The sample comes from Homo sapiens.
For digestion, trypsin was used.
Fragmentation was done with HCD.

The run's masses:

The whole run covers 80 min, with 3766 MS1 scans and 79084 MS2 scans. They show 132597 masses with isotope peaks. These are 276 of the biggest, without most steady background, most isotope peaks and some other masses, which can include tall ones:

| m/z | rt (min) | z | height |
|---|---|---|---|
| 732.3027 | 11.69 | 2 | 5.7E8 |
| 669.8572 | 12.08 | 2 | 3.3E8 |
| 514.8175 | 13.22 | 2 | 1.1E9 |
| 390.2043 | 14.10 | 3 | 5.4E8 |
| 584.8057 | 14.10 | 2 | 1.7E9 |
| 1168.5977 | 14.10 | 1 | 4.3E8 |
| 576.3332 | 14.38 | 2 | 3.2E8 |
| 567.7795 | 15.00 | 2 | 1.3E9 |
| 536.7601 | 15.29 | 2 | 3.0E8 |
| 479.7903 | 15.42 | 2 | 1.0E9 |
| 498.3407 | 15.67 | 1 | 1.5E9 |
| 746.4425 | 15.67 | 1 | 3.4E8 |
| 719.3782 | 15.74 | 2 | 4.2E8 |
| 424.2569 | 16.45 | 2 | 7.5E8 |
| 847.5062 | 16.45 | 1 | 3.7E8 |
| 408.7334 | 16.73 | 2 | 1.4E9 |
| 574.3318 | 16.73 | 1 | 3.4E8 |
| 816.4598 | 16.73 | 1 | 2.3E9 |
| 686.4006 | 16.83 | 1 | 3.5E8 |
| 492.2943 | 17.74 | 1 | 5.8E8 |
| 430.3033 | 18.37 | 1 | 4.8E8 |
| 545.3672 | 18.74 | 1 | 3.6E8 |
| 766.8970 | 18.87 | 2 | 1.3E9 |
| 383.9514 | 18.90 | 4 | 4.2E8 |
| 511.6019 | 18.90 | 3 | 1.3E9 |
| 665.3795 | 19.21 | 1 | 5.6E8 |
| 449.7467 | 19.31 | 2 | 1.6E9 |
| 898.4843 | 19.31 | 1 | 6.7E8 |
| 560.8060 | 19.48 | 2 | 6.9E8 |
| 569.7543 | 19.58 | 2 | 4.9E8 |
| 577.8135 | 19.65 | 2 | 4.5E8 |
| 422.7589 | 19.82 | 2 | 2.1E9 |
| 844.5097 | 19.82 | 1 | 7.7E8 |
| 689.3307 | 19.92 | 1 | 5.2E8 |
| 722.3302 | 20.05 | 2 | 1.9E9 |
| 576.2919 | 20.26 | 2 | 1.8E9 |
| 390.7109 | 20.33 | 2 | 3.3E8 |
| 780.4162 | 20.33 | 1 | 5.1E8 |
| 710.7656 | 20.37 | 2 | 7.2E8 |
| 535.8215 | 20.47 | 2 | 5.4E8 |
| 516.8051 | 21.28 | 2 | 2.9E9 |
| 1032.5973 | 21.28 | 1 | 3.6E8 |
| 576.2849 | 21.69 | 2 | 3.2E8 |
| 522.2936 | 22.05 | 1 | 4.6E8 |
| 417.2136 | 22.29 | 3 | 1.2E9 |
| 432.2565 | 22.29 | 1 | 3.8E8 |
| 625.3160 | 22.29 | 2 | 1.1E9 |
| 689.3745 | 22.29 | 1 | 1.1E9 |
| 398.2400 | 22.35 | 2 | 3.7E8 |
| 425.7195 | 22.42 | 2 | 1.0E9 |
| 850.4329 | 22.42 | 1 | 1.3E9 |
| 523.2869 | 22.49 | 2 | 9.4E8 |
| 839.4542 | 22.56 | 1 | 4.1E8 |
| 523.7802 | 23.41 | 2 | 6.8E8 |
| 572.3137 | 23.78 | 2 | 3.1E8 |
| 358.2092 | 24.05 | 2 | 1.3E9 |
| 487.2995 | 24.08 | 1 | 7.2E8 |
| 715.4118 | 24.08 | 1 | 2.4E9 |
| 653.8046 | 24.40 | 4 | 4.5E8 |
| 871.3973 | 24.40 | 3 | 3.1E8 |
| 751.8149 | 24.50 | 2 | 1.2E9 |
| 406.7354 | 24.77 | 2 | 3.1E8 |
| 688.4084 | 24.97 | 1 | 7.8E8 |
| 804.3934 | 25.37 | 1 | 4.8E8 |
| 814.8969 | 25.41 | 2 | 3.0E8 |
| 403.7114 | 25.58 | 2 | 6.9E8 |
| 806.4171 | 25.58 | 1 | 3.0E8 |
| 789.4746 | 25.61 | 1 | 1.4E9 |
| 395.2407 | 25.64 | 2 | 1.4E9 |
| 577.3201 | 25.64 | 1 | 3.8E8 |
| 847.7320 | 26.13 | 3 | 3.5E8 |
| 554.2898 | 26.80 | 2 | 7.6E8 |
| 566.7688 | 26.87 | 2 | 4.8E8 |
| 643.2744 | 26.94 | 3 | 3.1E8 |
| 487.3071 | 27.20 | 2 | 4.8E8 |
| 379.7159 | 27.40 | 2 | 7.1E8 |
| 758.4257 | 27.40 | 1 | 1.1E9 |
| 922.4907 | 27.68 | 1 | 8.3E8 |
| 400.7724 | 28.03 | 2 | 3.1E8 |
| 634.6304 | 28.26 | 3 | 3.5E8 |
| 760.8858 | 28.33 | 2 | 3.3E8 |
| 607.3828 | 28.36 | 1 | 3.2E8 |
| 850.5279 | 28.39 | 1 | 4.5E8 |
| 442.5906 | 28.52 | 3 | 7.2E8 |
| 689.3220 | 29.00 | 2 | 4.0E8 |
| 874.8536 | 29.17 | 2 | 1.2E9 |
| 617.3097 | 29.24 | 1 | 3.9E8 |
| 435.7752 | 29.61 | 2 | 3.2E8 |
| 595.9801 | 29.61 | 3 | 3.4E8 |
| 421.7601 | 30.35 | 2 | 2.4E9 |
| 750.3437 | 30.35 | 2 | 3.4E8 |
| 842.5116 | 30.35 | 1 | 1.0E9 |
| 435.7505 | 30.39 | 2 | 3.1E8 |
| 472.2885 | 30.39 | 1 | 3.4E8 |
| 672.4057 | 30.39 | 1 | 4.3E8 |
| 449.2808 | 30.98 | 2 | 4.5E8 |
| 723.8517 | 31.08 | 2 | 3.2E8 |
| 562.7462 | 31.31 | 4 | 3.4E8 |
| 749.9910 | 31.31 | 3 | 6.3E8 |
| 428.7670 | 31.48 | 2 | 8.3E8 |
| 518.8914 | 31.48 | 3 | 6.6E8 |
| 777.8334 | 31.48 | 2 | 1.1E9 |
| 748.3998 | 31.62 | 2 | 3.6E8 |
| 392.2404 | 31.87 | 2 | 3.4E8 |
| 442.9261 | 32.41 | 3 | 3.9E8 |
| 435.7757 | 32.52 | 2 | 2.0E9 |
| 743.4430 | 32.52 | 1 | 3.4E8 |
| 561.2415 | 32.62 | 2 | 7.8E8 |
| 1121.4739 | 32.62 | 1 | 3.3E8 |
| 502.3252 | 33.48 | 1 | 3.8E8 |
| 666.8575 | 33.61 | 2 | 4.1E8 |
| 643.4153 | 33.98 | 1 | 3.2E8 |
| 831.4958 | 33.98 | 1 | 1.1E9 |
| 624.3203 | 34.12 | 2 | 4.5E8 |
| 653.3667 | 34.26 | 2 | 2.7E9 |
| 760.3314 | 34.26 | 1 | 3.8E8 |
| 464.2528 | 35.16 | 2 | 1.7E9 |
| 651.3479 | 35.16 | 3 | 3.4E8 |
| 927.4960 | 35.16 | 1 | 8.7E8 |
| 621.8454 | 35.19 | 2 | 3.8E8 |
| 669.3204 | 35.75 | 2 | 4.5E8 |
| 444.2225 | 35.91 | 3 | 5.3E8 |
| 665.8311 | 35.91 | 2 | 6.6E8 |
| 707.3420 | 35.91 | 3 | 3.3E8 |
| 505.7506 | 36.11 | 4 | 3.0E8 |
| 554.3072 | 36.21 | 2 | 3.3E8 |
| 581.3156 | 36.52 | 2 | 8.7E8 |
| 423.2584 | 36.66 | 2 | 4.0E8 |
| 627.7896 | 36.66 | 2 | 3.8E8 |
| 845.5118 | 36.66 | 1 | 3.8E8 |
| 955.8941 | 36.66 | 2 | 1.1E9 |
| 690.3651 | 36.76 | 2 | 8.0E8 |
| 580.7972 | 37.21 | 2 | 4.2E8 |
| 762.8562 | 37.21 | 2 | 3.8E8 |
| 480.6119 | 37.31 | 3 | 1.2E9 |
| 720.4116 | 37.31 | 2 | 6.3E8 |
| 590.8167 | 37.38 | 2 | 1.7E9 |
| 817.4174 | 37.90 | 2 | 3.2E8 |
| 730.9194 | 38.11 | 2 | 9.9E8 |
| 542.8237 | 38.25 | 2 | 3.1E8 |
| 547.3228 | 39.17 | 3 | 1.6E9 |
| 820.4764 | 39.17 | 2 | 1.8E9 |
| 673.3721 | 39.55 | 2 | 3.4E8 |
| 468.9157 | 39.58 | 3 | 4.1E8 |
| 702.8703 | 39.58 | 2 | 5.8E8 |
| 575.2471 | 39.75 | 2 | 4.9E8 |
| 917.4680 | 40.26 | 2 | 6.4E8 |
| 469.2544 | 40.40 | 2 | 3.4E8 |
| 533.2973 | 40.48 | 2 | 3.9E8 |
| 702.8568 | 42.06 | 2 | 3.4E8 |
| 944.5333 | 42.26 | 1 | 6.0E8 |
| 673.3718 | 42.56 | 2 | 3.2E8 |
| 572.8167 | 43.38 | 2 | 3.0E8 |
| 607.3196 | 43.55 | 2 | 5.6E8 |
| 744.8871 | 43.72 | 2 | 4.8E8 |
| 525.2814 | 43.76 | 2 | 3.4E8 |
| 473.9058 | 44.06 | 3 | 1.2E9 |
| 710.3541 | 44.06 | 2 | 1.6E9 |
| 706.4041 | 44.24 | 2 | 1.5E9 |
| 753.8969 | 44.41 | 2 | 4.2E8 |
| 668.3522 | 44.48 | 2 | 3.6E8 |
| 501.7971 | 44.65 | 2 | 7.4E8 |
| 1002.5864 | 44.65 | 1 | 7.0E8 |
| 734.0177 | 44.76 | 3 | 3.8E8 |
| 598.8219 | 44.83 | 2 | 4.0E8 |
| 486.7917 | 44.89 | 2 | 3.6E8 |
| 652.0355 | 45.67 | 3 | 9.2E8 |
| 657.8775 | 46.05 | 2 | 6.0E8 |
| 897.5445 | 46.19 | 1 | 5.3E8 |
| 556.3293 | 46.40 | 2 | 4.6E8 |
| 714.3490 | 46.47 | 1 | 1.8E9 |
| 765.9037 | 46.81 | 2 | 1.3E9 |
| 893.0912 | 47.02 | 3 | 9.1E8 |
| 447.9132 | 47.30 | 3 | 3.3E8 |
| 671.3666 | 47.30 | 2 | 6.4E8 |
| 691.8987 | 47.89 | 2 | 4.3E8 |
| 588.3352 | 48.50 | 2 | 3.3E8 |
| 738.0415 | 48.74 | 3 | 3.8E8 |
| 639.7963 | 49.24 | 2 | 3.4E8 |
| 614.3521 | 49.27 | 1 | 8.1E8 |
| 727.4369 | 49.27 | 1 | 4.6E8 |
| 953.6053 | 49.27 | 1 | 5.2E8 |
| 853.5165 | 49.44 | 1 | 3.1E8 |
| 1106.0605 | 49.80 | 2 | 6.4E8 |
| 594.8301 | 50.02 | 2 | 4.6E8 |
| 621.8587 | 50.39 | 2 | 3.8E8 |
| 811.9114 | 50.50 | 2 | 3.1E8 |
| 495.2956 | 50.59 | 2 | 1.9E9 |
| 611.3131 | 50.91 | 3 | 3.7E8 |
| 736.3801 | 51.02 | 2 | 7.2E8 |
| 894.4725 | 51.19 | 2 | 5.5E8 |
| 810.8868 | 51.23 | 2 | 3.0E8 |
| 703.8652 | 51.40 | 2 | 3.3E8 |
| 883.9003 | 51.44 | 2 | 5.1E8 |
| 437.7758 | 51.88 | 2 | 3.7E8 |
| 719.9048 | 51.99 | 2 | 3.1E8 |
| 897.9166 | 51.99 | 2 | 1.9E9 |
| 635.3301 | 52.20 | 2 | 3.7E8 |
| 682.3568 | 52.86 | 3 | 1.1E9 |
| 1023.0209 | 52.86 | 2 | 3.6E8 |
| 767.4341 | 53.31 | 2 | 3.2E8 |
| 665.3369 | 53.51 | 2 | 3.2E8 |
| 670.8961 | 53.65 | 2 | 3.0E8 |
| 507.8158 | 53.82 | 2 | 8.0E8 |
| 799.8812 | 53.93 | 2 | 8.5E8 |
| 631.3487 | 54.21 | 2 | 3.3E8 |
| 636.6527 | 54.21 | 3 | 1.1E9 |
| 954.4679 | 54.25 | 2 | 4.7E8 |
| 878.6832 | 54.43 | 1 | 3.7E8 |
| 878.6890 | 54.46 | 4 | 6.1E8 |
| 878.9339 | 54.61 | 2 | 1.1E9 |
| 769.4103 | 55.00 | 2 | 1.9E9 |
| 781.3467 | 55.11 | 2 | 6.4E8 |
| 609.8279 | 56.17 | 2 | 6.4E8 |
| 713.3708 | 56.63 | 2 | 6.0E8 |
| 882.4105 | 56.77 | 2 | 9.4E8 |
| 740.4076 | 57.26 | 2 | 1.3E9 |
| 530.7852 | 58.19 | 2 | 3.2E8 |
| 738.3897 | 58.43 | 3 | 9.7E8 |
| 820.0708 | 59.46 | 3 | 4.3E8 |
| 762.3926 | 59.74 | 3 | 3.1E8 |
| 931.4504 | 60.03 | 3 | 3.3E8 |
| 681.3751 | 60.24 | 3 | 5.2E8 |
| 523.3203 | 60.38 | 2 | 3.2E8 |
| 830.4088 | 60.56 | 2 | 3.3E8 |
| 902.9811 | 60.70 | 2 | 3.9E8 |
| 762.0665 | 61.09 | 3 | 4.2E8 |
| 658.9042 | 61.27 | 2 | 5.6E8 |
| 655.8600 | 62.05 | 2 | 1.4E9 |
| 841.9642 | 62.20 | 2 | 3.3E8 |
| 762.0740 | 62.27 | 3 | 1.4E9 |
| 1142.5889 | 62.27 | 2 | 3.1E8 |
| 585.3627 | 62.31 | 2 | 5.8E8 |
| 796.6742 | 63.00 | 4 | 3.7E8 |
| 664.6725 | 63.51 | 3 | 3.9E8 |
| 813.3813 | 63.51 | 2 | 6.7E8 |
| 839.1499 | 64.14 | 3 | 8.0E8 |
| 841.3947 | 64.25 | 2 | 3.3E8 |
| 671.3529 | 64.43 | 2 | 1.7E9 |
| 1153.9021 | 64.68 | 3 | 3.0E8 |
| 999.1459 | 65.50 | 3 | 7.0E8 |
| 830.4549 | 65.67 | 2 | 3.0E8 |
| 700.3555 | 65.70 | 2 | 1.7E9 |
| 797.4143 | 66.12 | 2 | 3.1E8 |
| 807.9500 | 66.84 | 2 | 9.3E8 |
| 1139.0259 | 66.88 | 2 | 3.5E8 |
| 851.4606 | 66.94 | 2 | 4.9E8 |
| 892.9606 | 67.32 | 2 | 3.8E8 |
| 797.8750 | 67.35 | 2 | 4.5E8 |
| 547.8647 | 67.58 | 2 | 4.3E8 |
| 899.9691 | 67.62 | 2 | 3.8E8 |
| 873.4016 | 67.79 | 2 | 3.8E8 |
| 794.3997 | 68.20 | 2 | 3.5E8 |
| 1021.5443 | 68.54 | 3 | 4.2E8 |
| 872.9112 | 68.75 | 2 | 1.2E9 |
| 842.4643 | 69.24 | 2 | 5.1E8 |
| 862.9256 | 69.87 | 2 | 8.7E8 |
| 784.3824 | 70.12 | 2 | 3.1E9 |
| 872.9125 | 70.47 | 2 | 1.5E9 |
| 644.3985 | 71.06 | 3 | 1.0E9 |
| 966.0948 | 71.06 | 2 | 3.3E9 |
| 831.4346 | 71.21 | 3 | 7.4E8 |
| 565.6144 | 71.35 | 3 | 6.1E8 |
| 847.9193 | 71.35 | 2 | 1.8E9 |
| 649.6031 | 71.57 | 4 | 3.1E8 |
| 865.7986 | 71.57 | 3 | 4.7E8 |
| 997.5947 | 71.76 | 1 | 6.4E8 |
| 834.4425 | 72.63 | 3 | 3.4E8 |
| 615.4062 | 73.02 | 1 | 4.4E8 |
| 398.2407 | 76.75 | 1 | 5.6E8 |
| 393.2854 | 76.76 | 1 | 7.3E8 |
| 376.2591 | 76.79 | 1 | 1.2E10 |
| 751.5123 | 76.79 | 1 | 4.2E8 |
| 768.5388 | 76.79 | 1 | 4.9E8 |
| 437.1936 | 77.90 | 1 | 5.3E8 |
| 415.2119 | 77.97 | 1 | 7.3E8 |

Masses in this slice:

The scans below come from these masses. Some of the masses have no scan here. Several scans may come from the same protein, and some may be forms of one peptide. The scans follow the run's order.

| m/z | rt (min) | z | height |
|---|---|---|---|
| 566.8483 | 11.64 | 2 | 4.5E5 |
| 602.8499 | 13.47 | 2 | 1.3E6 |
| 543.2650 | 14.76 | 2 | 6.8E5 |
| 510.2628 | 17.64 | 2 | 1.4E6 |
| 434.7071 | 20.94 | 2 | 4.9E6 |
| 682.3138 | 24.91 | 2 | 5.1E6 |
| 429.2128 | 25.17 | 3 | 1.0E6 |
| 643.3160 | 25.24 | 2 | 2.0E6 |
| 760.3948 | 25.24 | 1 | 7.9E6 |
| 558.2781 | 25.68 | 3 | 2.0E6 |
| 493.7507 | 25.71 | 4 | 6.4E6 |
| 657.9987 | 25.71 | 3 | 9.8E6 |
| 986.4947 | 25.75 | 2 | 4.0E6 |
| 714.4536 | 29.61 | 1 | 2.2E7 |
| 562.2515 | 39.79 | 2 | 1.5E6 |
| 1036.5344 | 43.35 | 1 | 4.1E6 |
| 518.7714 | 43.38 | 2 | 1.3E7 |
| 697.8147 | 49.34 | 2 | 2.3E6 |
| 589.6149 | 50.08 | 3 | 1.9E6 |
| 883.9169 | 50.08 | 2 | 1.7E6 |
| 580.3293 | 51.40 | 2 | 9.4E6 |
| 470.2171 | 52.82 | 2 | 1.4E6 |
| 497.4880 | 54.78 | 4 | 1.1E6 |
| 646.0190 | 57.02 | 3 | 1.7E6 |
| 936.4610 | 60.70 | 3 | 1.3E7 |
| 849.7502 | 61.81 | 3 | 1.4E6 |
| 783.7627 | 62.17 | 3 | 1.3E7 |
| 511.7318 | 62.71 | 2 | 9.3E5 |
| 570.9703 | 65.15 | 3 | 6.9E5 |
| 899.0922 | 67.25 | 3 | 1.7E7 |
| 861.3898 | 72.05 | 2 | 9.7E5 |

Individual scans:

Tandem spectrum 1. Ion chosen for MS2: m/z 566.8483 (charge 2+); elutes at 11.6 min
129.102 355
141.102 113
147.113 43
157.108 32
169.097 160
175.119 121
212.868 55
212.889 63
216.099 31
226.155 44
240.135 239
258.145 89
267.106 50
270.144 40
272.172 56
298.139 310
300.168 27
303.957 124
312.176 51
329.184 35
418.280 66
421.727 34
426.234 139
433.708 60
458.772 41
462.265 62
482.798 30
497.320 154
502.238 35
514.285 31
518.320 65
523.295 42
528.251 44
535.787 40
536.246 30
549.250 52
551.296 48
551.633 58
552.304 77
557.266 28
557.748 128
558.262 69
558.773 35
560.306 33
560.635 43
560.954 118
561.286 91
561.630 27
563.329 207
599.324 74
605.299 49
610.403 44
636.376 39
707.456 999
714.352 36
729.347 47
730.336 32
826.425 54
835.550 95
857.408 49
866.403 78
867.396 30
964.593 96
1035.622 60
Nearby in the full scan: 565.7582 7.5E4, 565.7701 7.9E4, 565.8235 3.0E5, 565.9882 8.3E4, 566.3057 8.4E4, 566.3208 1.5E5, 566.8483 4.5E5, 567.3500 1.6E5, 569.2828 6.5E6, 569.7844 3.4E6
First choice: PAEKPLPKPR
How sure: 0.99
Alternative assignments: none found
From: Hepatoma-derived growth factor-related protein 2 (HDGFL2, Q7Z4V5)
Peak assignments: 175.119 (y1); 272.172 (y2); 497.320 (y4); 610.403 (y5); 707.456 (y6); 835.550 (y7); 418.280 (y7++); 964.593 (y8); 482.798 (y8++); 1035.622 (y9); 518.320 (y9++); 169.097 (b2); 298.139 (b3); 426.234 (b4); 636.376 (b6); 157.108 (y1-H2O); 141.102 (a2); 270.144 (a3); 226.155 (internal KP); 240.135 (internal EK-H2O); 258.145 (internal EK); 329.184 (internal AEK)

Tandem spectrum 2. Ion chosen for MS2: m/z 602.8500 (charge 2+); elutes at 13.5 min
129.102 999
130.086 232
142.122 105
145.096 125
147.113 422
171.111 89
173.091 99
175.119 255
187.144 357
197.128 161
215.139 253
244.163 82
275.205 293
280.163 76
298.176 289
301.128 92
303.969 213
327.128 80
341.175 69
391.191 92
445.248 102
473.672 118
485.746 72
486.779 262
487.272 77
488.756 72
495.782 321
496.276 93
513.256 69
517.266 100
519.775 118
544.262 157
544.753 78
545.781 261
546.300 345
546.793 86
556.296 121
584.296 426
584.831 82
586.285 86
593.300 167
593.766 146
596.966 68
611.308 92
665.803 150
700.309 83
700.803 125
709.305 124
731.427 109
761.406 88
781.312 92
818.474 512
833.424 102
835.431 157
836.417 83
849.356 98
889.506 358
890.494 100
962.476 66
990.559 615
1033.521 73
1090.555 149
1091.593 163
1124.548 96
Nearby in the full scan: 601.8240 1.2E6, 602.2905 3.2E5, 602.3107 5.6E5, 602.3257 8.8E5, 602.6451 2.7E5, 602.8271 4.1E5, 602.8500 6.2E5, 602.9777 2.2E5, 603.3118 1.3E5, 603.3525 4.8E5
First choice: LTTASQTNIKK
How sure: 0.99
Alternative assignments: none found
From: U3 small nucleolar RNA-associated protein NOL7 (NOL7, Q9UMY1)
Peak assignments: 147.113 (y1); 275.205 (y2); 731.427 (y6); 818.474 (y7); 889.506 (y8); 990.559 (y9); 495.782 (y9++); 1091.593 (y10); 546.300 (y10++); 215.139 (b2); 129.102 (y1-H2O); 130.086 (y1-NH3); 486.779 (y9-H2O++); 487.272 (y9-NH3++); 197.128 (b2-H2O); 298.176 (b3-H2O); 584.296 (b6-H2O); 187.144 (a2); 145.096 (internal TA-CO); 173.091 (internal TA)

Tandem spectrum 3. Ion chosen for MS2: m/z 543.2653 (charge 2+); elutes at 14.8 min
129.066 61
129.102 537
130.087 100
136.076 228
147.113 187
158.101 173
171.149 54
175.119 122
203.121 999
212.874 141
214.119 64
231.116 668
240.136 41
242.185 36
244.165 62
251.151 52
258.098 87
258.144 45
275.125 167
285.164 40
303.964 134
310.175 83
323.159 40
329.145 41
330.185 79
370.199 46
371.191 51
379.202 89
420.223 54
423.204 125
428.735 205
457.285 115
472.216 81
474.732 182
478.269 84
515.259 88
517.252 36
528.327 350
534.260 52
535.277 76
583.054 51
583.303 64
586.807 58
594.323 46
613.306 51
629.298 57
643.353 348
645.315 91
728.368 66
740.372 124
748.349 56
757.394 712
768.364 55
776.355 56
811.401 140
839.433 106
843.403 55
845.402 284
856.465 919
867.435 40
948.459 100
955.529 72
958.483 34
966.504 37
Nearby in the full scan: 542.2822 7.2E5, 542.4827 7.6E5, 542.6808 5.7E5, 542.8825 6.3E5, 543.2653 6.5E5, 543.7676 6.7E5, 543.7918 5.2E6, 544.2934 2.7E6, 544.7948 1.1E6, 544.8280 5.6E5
First choice: HHLEQMYK
How sure: 0.99
Alternative assignments: none found
From: Transmembrane protein 201 (TMEM201, Q5SNT2)
Peak assignments: 147.113 (y1); 310.175 (y2); 811.401 (y6); 948.459 (y7); 474.732 (y7++); 275.125 (b2); 517.252 (b4); 645.315 (b5); 323.159 (b5++); 776.355 (b6); 129.102 (y1-H2O); 130.087 (y1-NH3); 423.204 (y3-H2O); 370.199 (b3-H2O); 534.260 (precursor-H2O++); 136.076 (Imm-Y)

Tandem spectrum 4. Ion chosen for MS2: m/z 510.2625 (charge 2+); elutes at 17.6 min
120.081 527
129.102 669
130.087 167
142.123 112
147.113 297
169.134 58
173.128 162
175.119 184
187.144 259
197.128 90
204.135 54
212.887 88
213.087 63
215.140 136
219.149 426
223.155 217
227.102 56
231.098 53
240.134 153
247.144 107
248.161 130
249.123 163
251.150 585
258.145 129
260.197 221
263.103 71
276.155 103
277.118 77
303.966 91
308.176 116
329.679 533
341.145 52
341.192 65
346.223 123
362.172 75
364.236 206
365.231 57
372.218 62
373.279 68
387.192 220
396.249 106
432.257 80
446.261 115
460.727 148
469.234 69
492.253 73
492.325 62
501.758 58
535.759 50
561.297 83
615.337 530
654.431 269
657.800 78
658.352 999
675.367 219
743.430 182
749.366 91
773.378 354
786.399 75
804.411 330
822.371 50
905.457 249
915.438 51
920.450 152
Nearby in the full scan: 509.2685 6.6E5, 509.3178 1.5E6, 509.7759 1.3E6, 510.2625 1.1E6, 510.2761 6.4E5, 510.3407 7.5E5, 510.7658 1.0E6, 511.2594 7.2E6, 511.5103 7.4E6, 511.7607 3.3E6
First choice: VFDPEKER
How sure: 0.99
Alternative assignments: none found
From: Non-structural maintenance of chromosomes element 1 homolog (NSMCE1, Q8WV22)
Peak assignments: 175.119 (y1); 432.257 (y3); 561.297 (y4); 658.352 (y5); 329.679 (y5++); 773.378 (y6); 387.192 (y6++); 920.450 (y7); 460.727 (y7++); 247.144 (b2); 362.172 (b3); 219.149 (a2); 120.081 (Imm-F)

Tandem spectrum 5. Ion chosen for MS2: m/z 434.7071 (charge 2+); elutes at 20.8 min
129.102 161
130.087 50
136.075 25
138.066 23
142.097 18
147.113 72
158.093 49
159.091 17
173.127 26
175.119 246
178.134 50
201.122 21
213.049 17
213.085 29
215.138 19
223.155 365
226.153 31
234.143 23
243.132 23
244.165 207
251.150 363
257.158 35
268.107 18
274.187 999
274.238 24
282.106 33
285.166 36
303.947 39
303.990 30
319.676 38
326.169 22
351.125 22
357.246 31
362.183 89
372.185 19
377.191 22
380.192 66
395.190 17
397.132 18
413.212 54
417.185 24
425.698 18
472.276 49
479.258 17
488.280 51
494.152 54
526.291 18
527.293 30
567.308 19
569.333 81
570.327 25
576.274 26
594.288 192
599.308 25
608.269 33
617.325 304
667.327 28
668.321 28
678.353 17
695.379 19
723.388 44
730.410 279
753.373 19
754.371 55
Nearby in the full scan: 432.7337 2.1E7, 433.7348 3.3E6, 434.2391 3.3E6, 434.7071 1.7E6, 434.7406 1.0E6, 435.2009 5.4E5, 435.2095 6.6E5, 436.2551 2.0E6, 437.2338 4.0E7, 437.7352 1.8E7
First choice: none found

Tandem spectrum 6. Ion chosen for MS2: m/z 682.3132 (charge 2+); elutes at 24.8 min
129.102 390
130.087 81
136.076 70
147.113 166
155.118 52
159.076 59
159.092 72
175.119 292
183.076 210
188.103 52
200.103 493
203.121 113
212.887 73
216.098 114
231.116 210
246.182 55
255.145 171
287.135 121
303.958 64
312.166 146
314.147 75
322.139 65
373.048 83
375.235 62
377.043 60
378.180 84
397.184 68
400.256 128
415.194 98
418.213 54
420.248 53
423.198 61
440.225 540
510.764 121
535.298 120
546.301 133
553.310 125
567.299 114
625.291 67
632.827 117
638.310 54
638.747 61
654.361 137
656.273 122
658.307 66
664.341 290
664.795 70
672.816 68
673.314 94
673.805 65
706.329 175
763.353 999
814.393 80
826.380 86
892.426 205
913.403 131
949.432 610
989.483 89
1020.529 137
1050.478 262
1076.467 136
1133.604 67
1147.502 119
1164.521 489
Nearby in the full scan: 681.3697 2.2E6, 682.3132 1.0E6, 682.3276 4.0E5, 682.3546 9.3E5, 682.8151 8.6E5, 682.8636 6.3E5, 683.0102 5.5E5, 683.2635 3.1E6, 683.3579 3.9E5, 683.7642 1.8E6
First choice: AQNTWGC[Carbamidomethyl]GNSLR
How sure: 0.99
Alternative assignments: none found
From: Prelamin-A/C (LMNA, P02545)
Peak assignments: 175.119 (y1); 375.235 (y3); 546.301 (y5); 706.329 (y6); 763.353 (y7); 949.432 (y8); 1050.478 (y9); 1164.521 (y10); 200.103 (b2); 314.147 (b3); 415.194 (b4); 1147.502 (y10-NH3); 183.076 (b2-NH3); 397.184 (b4-H2O); 673.314 (precursor-H2O++); 673.805 (precursor-NH3++); 188.103 (internal NT-CO); 216.098 (internal NT); 159.092 (Imm-W)
Another precursor seems to contribute: TGQYSGIYDC[Carbamidomethyl]AK, charge 2, m/z 681.81; its peaks: 147.113 (y1); 159.076 (b2); 287.135 (b3); 378.180 (y3); 656.273 (y5); 826.380 (y7); 913.403 (y8); 1076.467 (y9)

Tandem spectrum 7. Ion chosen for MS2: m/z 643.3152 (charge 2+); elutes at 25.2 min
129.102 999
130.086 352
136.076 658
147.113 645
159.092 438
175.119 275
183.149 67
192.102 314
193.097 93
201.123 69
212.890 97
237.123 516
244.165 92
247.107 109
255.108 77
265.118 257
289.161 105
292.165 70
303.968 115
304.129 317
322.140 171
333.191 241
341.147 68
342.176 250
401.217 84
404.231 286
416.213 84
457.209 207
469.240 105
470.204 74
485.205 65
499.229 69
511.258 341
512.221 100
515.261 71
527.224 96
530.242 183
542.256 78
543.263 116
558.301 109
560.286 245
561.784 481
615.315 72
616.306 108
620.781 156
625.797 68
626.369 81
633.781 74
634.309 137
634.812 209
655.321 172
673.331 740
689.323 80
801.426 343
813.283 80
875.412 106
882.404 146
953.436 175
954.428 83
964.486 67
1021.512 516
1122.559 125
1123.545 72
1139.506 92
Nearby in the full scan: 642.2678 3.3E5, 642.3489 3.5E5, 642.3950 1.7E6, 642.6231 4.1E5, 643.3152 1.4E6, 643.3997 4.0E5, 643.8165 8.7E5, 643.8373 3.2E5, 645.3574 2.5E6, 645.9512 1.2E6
First choice: YTGYKGPDAWK
How sure: 0.99
Alternative assignments: none found
From: ERO1-like protein alpha (ERO1A, Q96HE7)
Peak assignments: 147.113 (y1); 333.191 (y2); 404.231 (y3); 616.306 (y5); 673.331 (y6); 801.426 (y7); 401.217 (y7++); 964.486 (y8); 1021.512 (y9); 511.258 (y9++); 1122.559 (y10); 561.784 (y10++); 265.118 (b2); 322.140 (b3); 485.205 (b4); 882.404 (b8); 953.436 (b9); 1139.506 (b10); 129.102 (y1-H2O); 130.086 (y1-NH3); 655.321 (y6-H2O); 247.107 (b2-H2O); 304.129 (b3-H2O); 237.123 (a2); 457.209 (a4); 634.309 (precursor-H2O++); 292.165 (internal YK); 341.147 (internal GPDA); 470.204 (internal PDAW); 136.076 (Imm-Y); 159.092 (Imm-W); 634.812 (precursor-H2O++ isotope)

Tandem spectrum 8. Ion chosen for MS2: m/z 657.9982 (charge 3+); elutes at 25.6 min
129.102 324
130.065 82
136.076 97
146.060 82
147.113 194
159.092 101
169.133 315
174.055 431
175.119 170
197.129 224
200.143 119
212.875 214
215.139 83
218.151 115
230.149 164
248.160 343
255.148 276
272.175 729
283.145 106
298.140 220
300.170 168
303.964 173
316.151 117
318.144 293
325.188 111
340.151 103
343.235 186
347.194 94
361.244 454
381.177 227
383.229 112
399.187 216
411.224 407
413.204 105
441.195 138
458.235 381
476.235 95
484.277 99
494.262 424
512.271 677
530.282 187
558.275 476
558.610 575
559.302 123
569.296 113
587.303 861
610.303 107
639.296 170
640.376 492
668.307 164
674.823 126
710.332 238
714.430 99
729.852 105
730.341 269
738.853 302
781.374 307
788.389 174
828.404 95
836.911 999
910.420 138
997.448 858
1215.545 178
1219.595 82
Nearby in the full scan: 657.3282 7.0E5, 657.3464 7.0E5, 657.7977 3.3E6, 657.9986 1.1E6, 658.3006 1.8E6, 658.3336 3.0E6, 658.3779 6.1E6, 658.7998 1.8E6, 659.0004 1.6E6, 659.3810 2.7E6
First choice: WLPVQESSTDDKKPGER
How sure: 0.99
Alternative assignments: none found
From: Signal peptidase complex subunit 1 (SPCS1, Q9Y6A9)
Peak assignments: 175.119 (y1); 458.235 (y4); 714.430 (y6); 1219.595 (y11); 610.303 (y11++); 674.823 (y12++); 738.853 (y13++); 788.389 (y14++); 836.911 (y15++); 300.170 (b2); 569.296 (y5-NH3); 558.275 (y10-NH3++); 729.852 (y13-H2O++); 730.341 (y13-NH3++); 828.404 (y15-NH3++); 910.420 (b8-NH3); 272.175 (a2); 325.188 (internal PVQ); 159.092 (Imm-W)

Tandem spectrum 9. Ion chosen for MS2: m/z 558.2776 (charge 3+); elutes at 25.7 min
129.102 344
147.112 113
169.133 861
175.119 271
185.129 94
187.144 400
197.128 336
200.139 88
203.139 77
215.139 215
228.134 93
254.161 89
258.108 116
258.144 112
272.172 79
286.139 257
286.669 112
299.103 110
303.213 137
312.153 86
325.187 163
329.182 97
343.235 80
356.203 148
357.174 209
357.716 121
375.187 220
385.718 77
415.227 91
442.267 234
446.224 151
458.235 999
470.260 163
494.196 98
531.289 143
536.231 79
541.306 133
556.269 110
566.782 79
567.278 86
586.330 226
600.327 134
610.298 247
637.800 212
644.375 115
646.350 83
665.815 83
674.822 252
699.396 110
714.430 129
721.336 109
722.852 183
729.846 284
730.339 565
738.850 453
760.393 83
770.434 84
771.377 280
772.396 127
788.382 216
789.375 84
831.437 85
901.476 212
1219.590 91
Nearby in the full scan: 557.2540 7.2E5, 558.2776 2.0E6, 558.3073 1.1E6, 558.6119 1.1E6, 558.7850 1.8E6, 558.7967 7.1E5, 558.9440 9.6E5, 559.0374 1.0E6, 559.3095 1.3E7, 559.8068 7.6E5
Compared with scan 8, this peptide measures about 299.16 Da lighter. The peaks in common include scan 8's y1, y4, y6, y11, y11++, y12++, y13++ and y14++.
First choice: PVQESSTDDKKPGER
How sure: 0.99
Alternative assignments: none found
From: Signal peptidase complex subunit 1 (SPCS1, Q9Y6A9)
Peak assignments: 175.119 (y1); 458.235 (y4); 586.330 (y5); 714.430 (y6); 357.716 (y6++); 415.227 (y7++); 566.782 (y10++); 1219.590 (y11); 610.298 (y11++); 674.822 (y12++); 738.850 (y13++); 788.382 (y14++); 197.128 (b2); 325.187 (b3); 665.815 (y12-H2O++); 729.846 (y13-H2O++); 730.339 (y13-NH3++); 169.133 (a2); 200.139 (internal VQ-CO); 228.134 (internal VQ); 258.108 (internal QE); 357.174 (internal VQE)

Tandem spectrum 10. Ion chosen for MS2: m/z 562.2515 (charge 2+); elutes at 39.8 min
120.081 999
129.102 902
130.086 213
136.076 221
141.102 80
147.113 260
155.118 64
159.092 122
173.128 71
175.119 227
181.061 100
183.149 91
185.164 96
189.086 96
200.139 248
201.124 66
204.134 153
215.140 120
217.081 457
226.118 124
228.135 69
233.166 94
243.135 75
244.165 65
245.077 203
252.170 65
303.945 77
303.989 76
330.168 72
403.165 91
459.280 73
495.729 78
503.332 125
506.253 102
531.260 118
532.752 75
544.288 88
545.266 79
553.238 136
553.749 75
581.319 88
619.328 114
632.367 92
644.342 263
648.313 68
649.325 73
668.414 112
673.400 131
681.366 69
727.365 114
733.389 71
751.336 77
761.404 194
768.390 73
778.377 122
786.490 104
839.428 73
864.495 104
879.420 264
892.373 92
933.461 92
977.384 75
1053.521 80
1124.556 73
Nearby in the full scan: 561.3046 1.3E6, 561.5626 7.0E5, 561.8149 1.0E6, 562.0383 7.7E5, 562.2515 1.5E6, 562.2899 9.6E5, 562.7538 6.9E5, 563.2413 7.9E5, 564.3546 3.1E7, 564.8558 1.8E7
First choice: DETEFYLGK with a sodium ion in place of a proton (+21.982 Da) (unlocalised)
How sure: 0.90
Alternative assignments: none found
From: Large ribosomal subunit protein eL33 (RPL35A, P18077)
Peak assignments: 147.113 (y1); 204.134 (y2); 778.377 (y6); 879.420 (y7); 245.077 (b2); 977.384 (b8); 129.102 (y1-H2O); 130.086 (y1-NH3); 495.729 (y8-H2O++); 217.081 (a2); 120.081 (Imm-F); 136.076 (Imm-Y)

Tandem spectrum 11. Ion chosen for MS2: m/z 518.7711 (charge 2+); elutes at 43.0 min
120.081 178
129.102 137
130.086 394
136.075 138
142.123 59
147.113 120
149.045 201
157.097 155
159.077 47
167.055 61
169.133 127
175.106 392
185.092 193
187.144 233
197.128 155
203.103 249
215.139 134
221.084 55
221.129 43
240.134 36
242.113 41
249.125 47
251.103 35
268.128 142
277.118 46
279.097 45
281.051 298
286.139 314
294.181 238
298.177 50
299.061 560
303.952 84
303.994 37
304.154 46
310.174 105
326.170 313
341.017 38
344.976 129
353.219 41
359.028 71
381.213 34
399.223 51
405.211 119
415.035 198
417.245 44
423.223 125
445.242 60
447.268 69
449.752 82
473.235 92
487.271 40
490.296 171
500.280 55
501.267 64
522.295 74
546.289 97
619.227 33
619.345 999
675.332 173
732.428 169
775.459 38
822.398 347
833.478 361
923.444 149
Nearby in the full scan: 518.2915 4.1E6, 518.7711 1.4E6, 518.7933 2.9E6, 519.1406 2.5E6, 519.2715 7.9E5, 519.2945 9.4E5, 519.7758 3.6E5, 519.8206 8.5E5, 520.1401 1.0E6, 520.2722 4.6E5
First choice: LTFEELER
How sure: 0.98
Alternative assignments: none found
From: Nexilin (NEXN, Q0ZGT2)
Peak assignments: 417.245 (y3); 546.289 (y4); 675.332 (y5); 822.398 (y6); 923.444 (y7); 215.139 (b2); 197.128 (b2-H2O); 473.235 (b4-H2O); 187.144 (a2); 120.081 (Imm-F)

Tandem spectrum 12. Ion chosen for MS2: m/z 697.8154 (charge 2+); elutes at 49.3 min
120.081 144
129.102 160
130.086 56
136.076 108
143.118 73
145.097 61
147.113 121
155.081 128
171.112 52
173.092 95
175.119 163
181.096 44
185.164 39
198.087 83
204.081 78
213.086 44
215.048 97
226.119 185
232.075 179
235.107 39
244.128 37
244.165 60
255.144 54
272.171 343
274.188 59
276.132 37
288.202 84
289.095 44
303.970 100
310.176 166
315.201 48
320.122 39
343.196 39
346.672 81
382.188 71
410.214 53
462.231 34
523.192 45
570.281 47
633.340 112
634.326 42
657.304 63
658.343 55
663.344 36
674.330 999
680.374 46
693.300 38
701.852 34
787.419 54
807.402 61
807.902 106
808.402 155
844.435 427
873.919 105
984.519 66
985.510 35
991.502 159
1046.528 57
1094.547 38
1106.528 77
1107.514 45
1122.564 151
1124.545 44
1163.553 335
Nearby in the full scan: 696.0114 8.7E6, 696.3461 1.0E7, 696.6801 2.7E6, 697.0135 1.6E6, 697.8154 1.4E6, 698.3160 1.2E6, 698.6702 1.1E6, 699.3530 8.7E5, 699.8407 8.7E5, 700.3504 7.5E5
First choice: AC[Carbamidomethyl]GN[Deamidated]FGIPC[Carbamidomethyl]ELR
How sure: 0.99
Alternative assignments: none found
From: Bifunctional phosphoribosylaminoimidazole carboxylase/phosphoribosylaminoimidazole succinocarboxamide synthetase (PAICS, P22234)
Peak assignments: 175.119 (y1); 288.202 (y2); 674.330 (y5); 787.419 (y6); 844.435 (y7); 991.502 (y8); 1106.528 (y9); 1163.553 (y10); 232.075 (b2); 289.095 (b3); 657.304 (y5-NH3); 204.081 (a2); 143.118 (internal GI-CO); 171.112 (internal GI); 320.122 (internal GN[Deamidated]F); 120.081 (Imm-F)

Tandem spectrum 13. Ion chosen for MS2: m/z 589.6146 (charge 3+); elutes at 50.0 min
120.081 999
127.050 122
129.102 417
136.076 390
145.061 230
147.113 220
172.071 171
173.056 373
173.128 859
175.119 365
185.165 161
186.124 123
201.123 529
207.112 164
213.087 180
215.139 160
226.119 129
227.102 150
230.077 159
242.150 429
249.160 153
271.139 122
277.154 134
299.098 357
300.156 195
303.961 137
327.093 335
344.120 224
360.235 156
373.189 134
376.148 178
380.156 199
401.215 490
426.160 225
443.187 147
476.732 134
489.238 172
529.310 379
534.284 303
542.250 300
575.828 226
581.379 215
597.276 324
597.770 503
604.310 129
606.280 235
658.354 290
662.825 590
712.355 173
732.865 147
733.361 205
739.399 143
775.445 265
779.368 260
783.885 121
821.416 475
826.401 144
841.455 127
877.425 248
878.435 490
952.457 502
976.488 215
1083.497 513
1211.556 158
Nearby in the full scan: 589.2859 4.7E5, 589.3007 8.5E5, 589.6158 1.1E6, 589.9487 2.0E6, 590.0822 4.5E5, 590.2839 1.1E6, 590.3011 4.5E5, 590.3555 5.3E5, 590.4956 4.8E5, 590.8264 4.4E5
First choice: N[Deamidated]GGNVLQMMYEKPER
How sure: 0.99
Alternative assignments: none found
From: Deoxycytidine kinase (DCK, P27707)
Peak assignments: 175.119 (y1); 401.215 (y3); 529.310 (y4); 658.354 (y5); 821.416 (y6); 952.457 (y7); 476.732 (y7++); 1083.497 (y8); 542.250 (y8++); 1211.556 (y9); 606.280 (y9++); 662.825 (y10++); 712.355 (y11++); 826.401 (y14++); 173.056 (b2); 230.077 (b3); 344.120 (b4); 443.187 (b5); 597.276 (y9-H2O++); 597.770 (y9-NH3++); 327.093 (b4-NH3); 426.160 (b5-NH3); 145.061 (a2); 172.071 (internal GN); 227.102 (internal PE); 242.150 (internal LQ); 271.139 (internal GNV); 373.189 (internal LQM); 136.076 (Imm-Y)

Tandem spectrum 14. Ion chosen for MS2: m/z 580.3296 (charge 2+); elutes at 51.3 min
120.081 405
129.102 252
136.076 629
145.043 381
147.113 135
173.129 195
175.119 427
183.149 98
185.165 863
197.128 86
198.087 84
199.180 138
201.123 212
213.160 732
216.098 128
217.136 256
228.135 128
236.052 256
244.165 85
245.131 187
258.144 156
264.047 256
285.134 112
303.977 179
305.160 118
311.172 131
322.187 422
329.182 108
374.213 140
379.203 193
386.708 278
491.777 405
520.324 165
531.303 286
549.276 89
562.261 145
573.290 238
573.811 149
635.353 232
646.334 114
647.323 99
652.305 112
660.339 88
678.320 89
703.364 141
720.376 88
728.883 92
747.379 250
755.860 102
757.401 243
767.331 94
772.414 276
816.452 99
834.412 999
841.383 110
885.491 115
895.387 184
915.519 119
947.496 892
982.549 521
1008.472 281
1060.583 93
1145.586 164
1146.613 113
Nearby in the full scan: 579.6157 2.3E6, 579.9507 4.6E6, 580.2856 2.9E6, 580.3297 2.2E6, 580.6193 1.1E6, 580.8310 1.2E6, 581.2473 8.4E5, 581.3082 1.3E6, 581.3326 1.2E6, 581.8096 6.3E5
First choice: VLISTDVWAR
How sure: 0.99
Alternative assignments: none found
From: Eukaryotic initiation factor 4A-III (EIF4A3, P38919)
Peak assignments: 175.119 (y1); 531.303 (y4); 646.334 (y5); 747.379 (y6); 834.412 (y7); 947.496 (y8); 1060.583 (y9); 213.160 (b2); 185.165 (a2)
Another precursor seems to contribute: AGVAFFHLQDYDQAR, charge 3, m/z 579.95; its peaks: 228.135 (b3); 374.213 (y3); 652.305 (y5); 767.331 (y6); 895.387 (y7); 1008.472 (y8)

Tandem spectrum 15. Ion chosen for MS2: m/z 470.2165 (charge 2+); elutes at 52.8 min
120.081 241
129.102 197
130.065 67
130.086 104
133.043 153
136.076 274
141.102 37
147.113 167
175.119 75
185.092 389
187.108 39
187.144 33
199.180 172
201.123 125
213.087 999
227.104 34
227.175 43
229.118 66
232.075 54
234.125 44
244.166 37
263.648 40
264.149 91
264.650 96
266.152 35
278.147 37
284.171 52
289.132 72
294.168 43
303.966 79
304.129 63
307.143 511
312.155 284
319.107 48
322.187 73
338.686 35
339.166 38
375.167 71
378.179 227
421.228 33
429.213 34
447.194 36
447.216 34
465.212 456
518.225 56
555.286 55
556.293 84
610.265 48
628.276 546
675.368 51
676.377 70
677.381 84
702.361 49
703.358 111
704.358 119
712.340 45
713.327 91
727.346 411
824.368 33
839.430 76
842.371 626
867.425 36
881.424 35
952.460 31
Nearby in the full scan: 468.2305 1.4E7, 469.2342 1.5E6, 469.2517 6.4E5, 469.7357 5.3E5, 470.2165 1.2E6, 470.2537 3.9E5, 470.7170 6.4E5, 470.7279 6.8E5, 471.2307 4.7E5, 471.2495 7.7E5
First choice: PDVYSAC[Carbamidomethyl]K
How sure: 0.99
Alternative assignments: none found
From: Lactoylglutathione lyase (GLO1, Q04760)
Peak assignments: 147.113 (y1); 307.143 (y2); 378.179 (y3); 465.212 (y4); 628.276 (y5); 727.346 (y6); 842.371 (y7); 213.087 (b2); 312.155 (b3); 129.102 (y1-H2O); 130.086 (y1-NH3); 289.132 (y2-H2O); 610.265 (y5-H2O); 824.368 (y7-H2O); 185.092 (a2); 232.075 (internal AC[Carbamidomethyl]); 319.107 (internal SAC[Carbamidomethyl]); 133.043 (Imm-C(cam)); 136.076 (Imm-Y)

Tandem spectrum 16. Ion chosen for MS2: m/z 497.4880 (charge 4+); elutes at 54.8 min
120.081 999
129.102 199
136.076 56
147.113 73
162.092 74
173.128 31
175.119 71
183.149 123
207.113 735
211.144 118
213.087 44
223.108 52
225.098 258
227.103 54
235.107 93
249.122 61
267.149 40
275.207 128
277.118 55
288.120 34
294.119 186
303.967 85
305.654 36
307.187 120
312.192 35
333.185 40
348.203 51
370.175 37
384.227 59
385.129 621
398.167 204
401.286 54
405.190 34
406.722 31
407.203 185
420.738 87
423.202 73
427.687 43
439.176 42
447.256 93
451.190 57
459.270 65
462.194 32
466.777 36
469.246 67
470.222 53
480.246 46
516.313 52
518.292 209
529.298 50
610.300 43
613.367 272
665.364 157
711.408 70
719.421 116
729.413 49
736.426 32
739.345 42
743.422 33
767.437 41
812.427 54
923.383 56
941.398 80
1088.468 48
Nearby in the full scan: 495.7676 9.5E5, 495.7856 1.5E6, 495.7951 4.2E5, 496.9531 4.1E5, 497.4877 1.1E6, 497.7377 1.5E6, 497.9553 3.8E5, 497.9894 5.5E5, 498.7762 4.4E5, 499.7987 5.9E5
First choice: SFPLHFDEN[Deamidated]SFFAGDKK
How sure: 0.85
Alternative assignments: none found
From: ERO1-like protein alpha (ERO1A, Q96HE7)
Peak assignments: 147.113 (y1); 275.207 (y2); 447.256 (y4); 518.292 (y5); 665.364 (y6); 333.185 (y6++); 812.427 (y7); 406.722 (y7++); 235.107 (b2); 1088.468 (b9); 129.102 (y1-H2O); 207.113 (a2); 348.203 (internal PLH); 423.202 (internal FFAG); 610.300 (internal PLHFD); 739.345 (internal PLHFDE); 120.081 (Imm-F)

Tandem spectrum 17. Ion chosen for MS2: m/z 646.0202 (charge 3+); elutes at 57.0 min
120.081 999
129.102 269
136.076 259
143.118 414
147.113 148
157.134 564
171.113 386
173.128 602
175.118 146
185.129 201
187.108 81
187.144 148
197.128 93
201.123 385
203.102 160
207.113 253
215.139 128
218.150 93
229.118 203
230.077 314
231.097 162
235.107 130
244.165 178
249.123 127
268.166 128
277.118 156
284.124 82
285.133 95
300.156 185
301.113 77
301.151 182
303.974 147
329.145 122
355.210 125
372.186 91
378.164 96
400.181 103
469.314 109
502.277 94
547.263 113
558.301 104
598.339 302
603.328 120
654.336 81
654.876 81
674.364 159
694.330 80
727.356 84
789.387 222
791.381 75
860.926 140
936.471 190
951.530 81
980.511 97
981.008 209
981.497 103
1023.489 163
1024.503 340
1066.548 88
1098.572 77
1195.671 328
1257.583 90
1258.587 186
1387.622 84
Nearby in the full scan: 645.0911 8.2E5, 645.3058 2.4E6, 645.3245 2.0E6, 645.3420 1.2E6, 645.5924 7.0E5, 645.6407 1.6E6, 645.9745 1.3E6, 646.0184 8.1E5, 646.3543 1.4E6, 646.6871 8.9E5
First choice: GGDVAVELPFTLMHPKPK
How sure: 0.99
Alternative assignments: none found
From: a variant or close relative of Beta-arrestin-1 (ARRB1, P49407)
Peak assignments: 147.113 (y1); 244.165 (y2); 469.314 (y4); 1195.671 (y10); 598.339 (y10++); 654.876 (y11++); 230.077 (b3); 329.145 (b4); 400.181 (b5); 129.102 (y1-H2O); 301.151 (a4); 372.186 (a5); 300.156 (internal AVE); 727.356 (internal PFTLMH); 120.081 (Imm-F)
Another precursor seems to contribute: VATEFESFSFDATFHAK, charge 3, m/z 645.31; its peaks: 171.113 (b2); 218.150 (y2); 355.210 (y3); 502.277 (y4); 603.328 (y5); 674.364 (y6); 789.387 (y7); 1023.489 (y9); 1257.583 (y11)

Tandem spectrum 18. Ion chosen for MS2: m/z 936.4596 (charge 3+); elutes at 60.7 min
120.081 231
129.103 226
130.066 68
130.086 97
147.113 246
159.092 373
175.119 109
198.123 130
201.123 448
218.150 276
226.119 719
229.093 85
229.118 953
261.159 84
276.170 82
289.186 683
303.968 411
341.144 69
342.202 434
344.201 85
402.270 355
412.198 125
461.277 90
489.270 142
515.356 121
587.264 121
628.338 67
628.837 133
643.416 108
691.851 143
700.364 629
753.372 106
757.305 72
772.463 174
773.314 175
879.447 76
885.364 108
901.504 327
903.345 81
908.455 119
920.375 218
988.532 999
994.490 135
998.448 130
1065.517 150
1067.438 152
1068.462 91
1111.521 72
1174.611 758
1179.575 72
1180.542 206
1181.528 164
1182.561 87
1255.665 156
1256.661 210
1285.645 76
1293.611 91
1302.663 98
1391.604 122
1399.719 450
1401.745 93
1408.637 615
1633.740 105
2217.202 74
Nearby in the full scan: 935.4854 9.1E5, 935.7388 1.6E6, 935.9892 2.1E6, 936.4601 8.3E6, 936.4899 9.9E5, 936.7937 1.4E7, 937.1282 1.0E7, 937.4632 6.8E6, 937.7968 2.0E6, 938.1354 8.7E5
First choice: VELFFKDDANNDPQWSEEQLIAAK
How sure: 0.99
Alternative assignments: none found
From: Bifunctional phosphoribosylaminoimidazole carboxylase/phosphoribosylaminoimidazole succinocarboxamide synthetase (PAICS, P22234)
Peak assignments: 147.113 (y1); 218.150 (y2); 289.186 (y3); 402.270 (y4); 515.356 (y5); 643.416 (y6); 772.463 (y7); 901.504 (y8); 988.532 (y9); 1174.611 (y10); 1302.663 (y11); 1399.719 (y12); 700.364 (y12++); 229.118 (b2); 342.202 (b3); 489.270 (b4); 994.490 (b8); 1065.517 (b9); 1179.575 (b10); 1293.611 (b11); 1408.637 (b12); 1633.740 (b14); 129.103 (y1-H2O); 130.086 (y1-NH3); 1285.645 (y11-NH3); 691.851 (y12-NH3++); 1391.604 (b12-NH3); 201.123 (a2); 461.277 (a4); 198.123 (internal PQ-CO); 226.119 (internal PQ); 229.093 (internal NN); 261.159 (internal LF); 276.170 (internal FK); 341.144 (internal DPQ); 412.198 (internal PQW); 120.081 (Imm-F); 159.092 (Imm-W)

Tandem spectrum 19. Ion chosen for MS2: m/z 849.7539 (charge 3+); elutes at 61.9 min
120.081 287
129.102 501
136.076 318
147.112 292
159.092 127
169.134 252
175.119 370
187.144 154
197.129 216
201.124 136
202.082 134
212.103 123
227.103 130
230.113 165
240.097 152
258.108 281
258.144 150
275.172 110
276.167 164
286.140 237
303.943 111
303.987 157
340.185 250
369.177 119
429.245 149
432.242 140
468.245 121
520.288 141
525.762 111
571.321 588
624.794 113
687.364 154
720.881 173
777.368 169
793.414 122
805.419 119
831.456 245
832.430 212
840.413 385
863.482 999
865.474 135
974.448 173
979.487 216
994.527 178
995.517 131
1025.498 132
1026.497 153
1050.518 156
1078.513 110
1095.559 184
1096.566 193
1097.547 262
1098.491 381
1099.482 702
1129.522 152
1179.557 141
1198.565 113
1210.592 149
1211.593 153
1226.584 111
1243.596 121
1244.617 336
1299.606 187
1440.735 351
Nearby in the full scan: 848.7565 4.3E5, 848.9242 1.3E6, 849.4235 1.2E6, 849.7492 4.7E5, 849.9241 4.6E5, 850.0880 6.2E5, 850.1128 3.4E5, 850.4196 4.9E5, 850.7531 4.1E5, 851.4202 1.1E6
First choice: KGPPLGGGEGEAESADTMPFVMLTR
How sure: 0.90
Alternative assignments: none found
From: Regulator of nonsense transcripts 2 (UPF2, Q9HAU5)
Peak assignments: 175.119 (y1); 276.167 (y2); 520.288 (y4); 863.482 (y7); 432.242 (y7++); 994.527 (y8); 1095.559 (y9); 1210.592 (y10); 793.414 (b9); 979.487 (b11); 1050.518 (b12); 525.762 (b12++); 1179.557 (b13); 777.368 (b17++); 832.430 (b10-H2O); 624.794 (b14-H2O++); 240.097 (internal GEA-H2O); 258.108 (internal GEA); 120.081 (Imm-F); 1096.566 (y9 isotope); 1211.593 (y10 isotope)

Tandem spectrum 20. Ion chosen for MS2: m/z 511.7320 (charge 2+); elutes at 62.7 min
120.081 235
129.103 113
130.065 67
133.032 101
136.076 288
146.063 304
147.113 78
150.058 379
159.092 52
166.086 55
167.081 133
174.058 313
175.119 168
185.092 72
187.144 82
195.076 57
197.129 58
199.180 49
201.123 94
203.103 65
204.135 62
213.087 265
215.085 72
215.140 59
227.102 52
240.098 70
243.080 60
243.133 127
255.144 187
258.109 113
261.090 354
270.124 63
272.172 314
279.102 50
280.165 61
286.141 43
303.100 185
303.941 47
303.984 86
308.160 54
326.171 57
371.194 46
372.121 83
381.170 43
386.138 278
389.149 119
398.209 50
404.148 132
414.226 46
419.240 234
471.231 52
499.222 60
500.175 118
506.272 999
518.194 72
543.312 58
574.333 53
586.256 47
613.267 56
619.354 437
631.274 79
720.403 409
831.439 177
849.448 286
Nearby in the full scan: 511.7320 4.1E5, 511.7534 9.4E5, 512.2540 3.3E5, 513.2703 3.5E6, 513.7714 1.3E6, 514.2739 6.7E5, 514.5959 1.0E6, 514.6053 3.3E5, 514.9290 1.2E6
First choice: EMEQLLEM
How sure: 0.90
Alternative assignments: none found
From: Small kinetochore-associated protein (KNSTRN, Q9Y448)
Peak assignments: 150.058 (y1); 279.102 (y2); 261.090 (b2); 518.194 (b4); 631.274 (b5); 243.080 (b2-H2O); 372.121 (b3-H2O); 500.175 (b4-H2O); 613.267 (b5-H2O)

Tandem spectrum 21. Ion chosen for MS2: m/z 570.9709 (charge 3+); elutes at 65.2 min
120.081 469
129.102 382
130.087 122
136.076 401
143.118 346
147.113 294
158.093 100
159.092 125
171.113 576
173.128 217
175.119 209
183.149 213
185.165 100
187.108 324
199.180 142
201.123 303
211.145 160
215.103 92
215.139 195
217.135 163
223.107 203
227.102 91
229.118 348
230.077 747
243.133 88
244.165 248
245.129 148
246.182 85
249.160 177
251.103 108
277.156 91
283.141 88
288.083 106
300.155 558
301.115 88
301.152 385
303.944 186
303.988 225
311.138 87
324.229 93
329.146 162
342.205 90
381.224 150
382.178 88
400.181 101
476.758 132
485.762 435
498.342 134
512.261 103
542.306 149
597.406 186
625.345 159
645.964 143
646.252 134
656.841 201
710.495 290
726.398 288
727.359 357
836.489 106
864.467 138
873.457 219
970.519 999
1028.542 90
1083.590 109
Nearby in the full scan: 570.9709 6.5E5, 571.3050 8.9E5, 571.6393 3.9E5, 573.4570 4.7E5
Compared with scan 17, this peptide measures about 225.15 Da lighter. The peaks in common include scan 17's b3, b4, b5, y1 and y2. Shifted by that mass, divided by the ion's charge: that scan's y10 to 970.519 (y8 here), y10++ to 485.762 (y8++ here), y11++ to 542.306 (y9++ here).
First choice: GGDVAVELPFTLMHPK
How sure: 0.99
Alternative assignments: none found
From: a variant or close relative of Beta-arrestin-1 (ARRB1, P49407)
Peak assignments: 147.113 (y1); 244.165 (y2); 381.224 (y3); 512.261 (y4); 625.345 (y5); 726.398 (y6); 873.457 (y7); 970.519 (y8); 485.762 (y8++); 1083.590 (y9); 542.306 (y9++); 230.077 (b3); 329.146 (b4); 400.181 (b5); 129.102 (y1-H2O); 130.087 (y1-NH3); 476.758 (y8-H2O++); 311.138 (b4-H2O); 301.152 (a4); 300.155 (internal AVE); 727.359 (internal PFTLMH); 120.081 (Imm-F)

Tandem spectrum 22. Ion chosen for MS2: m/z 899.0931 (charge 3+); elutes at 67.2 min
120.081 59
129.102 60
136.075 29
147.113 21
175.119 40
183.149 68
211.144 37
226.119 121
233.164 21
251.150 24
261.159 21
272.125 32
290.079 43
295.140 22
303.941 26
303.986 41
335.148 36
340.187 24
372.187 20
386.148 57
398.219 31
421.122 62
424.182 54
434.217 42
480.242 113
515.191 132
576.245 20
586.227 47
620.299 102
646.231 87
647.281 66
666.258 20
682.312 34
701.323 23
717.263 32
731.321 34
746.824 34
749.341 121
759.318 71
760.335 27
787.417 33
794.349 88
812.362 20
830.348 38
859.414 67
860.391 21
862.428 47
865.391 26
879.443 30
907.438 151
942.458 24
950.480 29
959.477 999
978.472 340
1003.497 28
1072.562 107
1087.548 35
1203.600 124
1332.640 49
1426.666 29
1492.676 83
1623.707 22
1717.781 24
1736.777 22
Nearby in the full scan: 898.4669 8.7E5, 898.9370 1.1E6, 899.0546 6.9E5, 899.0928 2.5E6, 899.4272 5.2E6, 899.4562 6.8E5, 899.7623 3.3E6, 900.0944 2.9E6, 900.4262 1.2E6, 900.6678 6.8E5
First choice: KC[Carbamidomethyl]GETAFIAPQC[Carbamidomethyl]EMIPIEWVC[Carbamidomethyl]R
How sure: 0.99
Alternative assignments: none found
From: Bifunctional phosphoribosylaminoimidazole carboxylase/phosphoribosylaminoimidazole succinocarboxamide synthetase (PAICS, P22234)
Peak assignments: 175.119 (y1); 335.148 (y2); 434.217 (y3); 620.299 (y4); 749.341 (y5); 862.428 (y6); 959.477 (y7); 480.242 (y7++); 1072.562 (y8); 1332.640 (y10); 1717.781 (y13); 576.245 (b5); 647.281 (b6); 794.349 (b7); 907.438 (b8); 978.472 (b9); 1203.600 (b11); 682.312 (b12++); 1492.676 (b13); 746.824 (b13++); 1623.707 (b14); 812.362 (b14++); 1736.777 (b15); 731.321 (y5-H2O); 942.458 (y7-NH3); 860.391 (b15-NH3++); 879.443 (a8); 950.480 (a9); 183.149 (internal IP-CO); 211.144 (internal IP); 226.119 (internal PQ); 233.164 (internal FI-CO); 261.159 (internal FI); 290.079 (internal C[Carbamidomethyl]E); 340.187 (internal PIE); 386.148 (internal PQC[Carbamidomethyl]); 421.122 (internal C[Carbamidomethyl]EM); 515.191 (internal PQC[Carbamidomethyl]E); 646.231 (internal PQC[Carbamidomethyl]EM); 759.318 (internal PQC[Carbamidomethyl]EMI); 120.081 (Imm-F)

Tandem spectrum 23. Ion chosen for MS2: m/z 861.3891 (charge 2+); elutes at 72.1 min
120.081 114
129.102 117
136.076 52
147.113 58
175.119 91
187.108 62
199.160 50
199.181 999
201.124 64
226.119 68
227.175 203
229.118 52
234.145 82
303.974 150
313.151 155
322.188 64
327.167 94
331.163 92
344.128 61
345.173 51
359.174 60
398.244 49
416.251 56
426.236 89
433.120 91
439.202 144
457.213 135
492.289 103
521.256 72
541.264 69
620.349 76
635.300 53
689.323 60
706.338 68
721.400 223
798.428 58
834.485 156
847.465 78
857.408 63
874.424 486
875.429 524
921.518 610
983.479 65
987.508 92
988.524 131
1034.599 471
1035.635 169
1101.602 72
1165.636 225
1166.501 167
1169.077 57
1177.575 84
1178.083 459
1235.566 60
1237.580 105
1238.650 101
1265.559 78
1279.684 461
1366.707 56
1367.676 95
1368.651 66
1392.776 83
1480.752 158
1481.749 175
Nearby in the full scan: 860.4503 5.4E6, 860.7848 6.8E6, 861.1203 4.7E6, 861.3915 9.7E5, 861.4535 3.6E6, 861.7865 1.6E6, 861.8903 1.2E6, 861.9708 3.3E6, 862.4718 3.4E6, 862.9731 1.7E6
First choice: C[Pyro-carbamidomethyl]LSLVMDDEIESEAK
How sure: 0.40
Alternative assignments: none found
From: Nexilin (NEXN, Q0ZGT2), if the peptide is right
Peak assignments: 147.113 (y1); 1166.501 (y10); 1265.559 (y11); 344.128 (b3); 457.213 (b4); 129.102 (y1-H2O); 201.124 (y2-NH3); 439.202 (b4-H2O)

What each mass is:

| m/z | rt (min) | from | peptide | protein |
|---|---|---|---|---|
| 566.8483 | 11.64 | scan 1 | PAEKPLPKPR | HDGFL2 |
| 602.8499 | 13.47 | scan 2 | LTTASQTNIKK | NOL7 |
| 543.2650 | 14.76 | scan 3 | HHLEQMYK | TMEM201 |
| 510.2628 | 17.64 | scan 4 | VFDPEKER | NSMCE1 |
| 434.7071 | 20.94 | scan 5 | not assigned | - |
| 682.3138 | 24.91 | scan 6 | AQNTWGC[Carbamidomethyl]GNSLR | LMNA |
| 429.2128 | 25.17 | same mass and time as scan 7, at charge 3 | YTGYKGPDAWK | ERO1A |
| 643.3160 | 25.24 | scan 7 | YTGYKGPDAWK | ERO1A |
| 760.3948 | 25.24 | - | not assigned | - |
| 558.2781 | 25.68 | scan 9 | PVQESSTDDKKPGER | SPCS1 |
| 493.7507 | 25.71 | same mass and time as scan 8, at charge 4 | WLPVQESSTDDKKPGER | SPCS1 |
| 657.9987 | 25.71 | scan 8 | WLPVQESSTDDKKPGER | SPCS1 |
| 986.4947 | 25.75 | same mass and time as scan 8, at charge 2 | WLPVQESSTDDKKPGER | SPCS1 |
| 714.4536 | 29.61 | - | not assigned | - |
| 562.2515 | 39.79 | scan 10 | DETEFYLGK plus a sodium ion in place of a proton (+21.982 Da), site not determined | RPL35A |
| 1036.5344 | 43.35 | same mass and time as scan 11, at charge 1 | LTFEELER | NEXN |
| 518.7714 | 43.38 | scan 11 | LTFEELER | NEXN |
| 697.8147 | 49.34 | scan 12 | AC[Carbamidomethyl]GN[Deamidated]FGIPC[Carbamidomethyl]ELR | PAICS |
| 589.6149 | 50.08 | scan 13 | N[Deamidated]GGNVLQMMYEKPER | DCK |
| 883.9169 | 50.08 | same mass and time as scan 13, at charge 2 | N[Deamidated]GGNVLQMMYEKPER | DCK |
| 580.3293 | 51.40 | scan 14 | VLISTDVWAR | EIF4A3 |
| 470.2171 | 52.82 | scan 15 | PDVYSAC[Carbamidomethyl]K | GLO1 |
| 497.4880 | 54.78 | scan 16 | SFPLHFDEN[Deamidated]SFFAGDKK | ERO1A |
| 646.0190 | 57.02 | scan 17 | GGDVAVELPFTLMHPKPK | a variant or close relative of ARRB1 |
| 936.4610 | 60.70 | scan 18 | VELFFKDDANNDPQWSEEQLIAAK | PAICS |
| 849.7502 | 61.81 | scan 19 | KGPPLGGGEGEAESADTMPFVMLTR | UPF2 |
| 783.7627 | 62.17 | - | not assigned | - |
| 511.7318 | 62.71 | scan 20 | EMEQLLEM | KNSTRN |
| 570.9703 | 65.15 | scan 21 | GGDVAVELPFTLMHPK | a variant or close relative of ARRB1 |
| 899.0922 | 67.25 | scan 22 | KC[Carbamidomethyl]GETAFIAPQC[Carbamidomethyl]EMIPIEWVC[Carbamidomethyl]R | PAICS |
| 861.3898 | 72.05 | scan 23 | C[Pyro-carbamidomethyl]LSLVMDDEIESEAK (only a guess) | NEXN, if the peptide is right |

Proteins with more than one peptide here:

- Scans 7 and 16: 2 peptides of ERO1-like protein alpha (ERO1A, Q96HE7). These scans cover residues 188-198 and 353-369 of its 468 residues.
- Scans 8 and 9: 2 peptides of Signal peptidase complex subunit 1 (SPCS1, Q9Y6A9). These scans cover residues 144-160 of its 169 residues.
- Scans 12, 18 and 22: 3 peptides of Bifunctional phosphoribosylaminoimidazole carboxylase/phosphoribosylaminoimidazole succinocarboxamide synthetase (PAICS, P22234). These scans cover residues 80-101, 126-149 and 287-298 of its 425 residues.
- Scans 17 and 21: 2 peptides of Beta-arrestin-1 (ARRB1, P49407) or of its close relatives.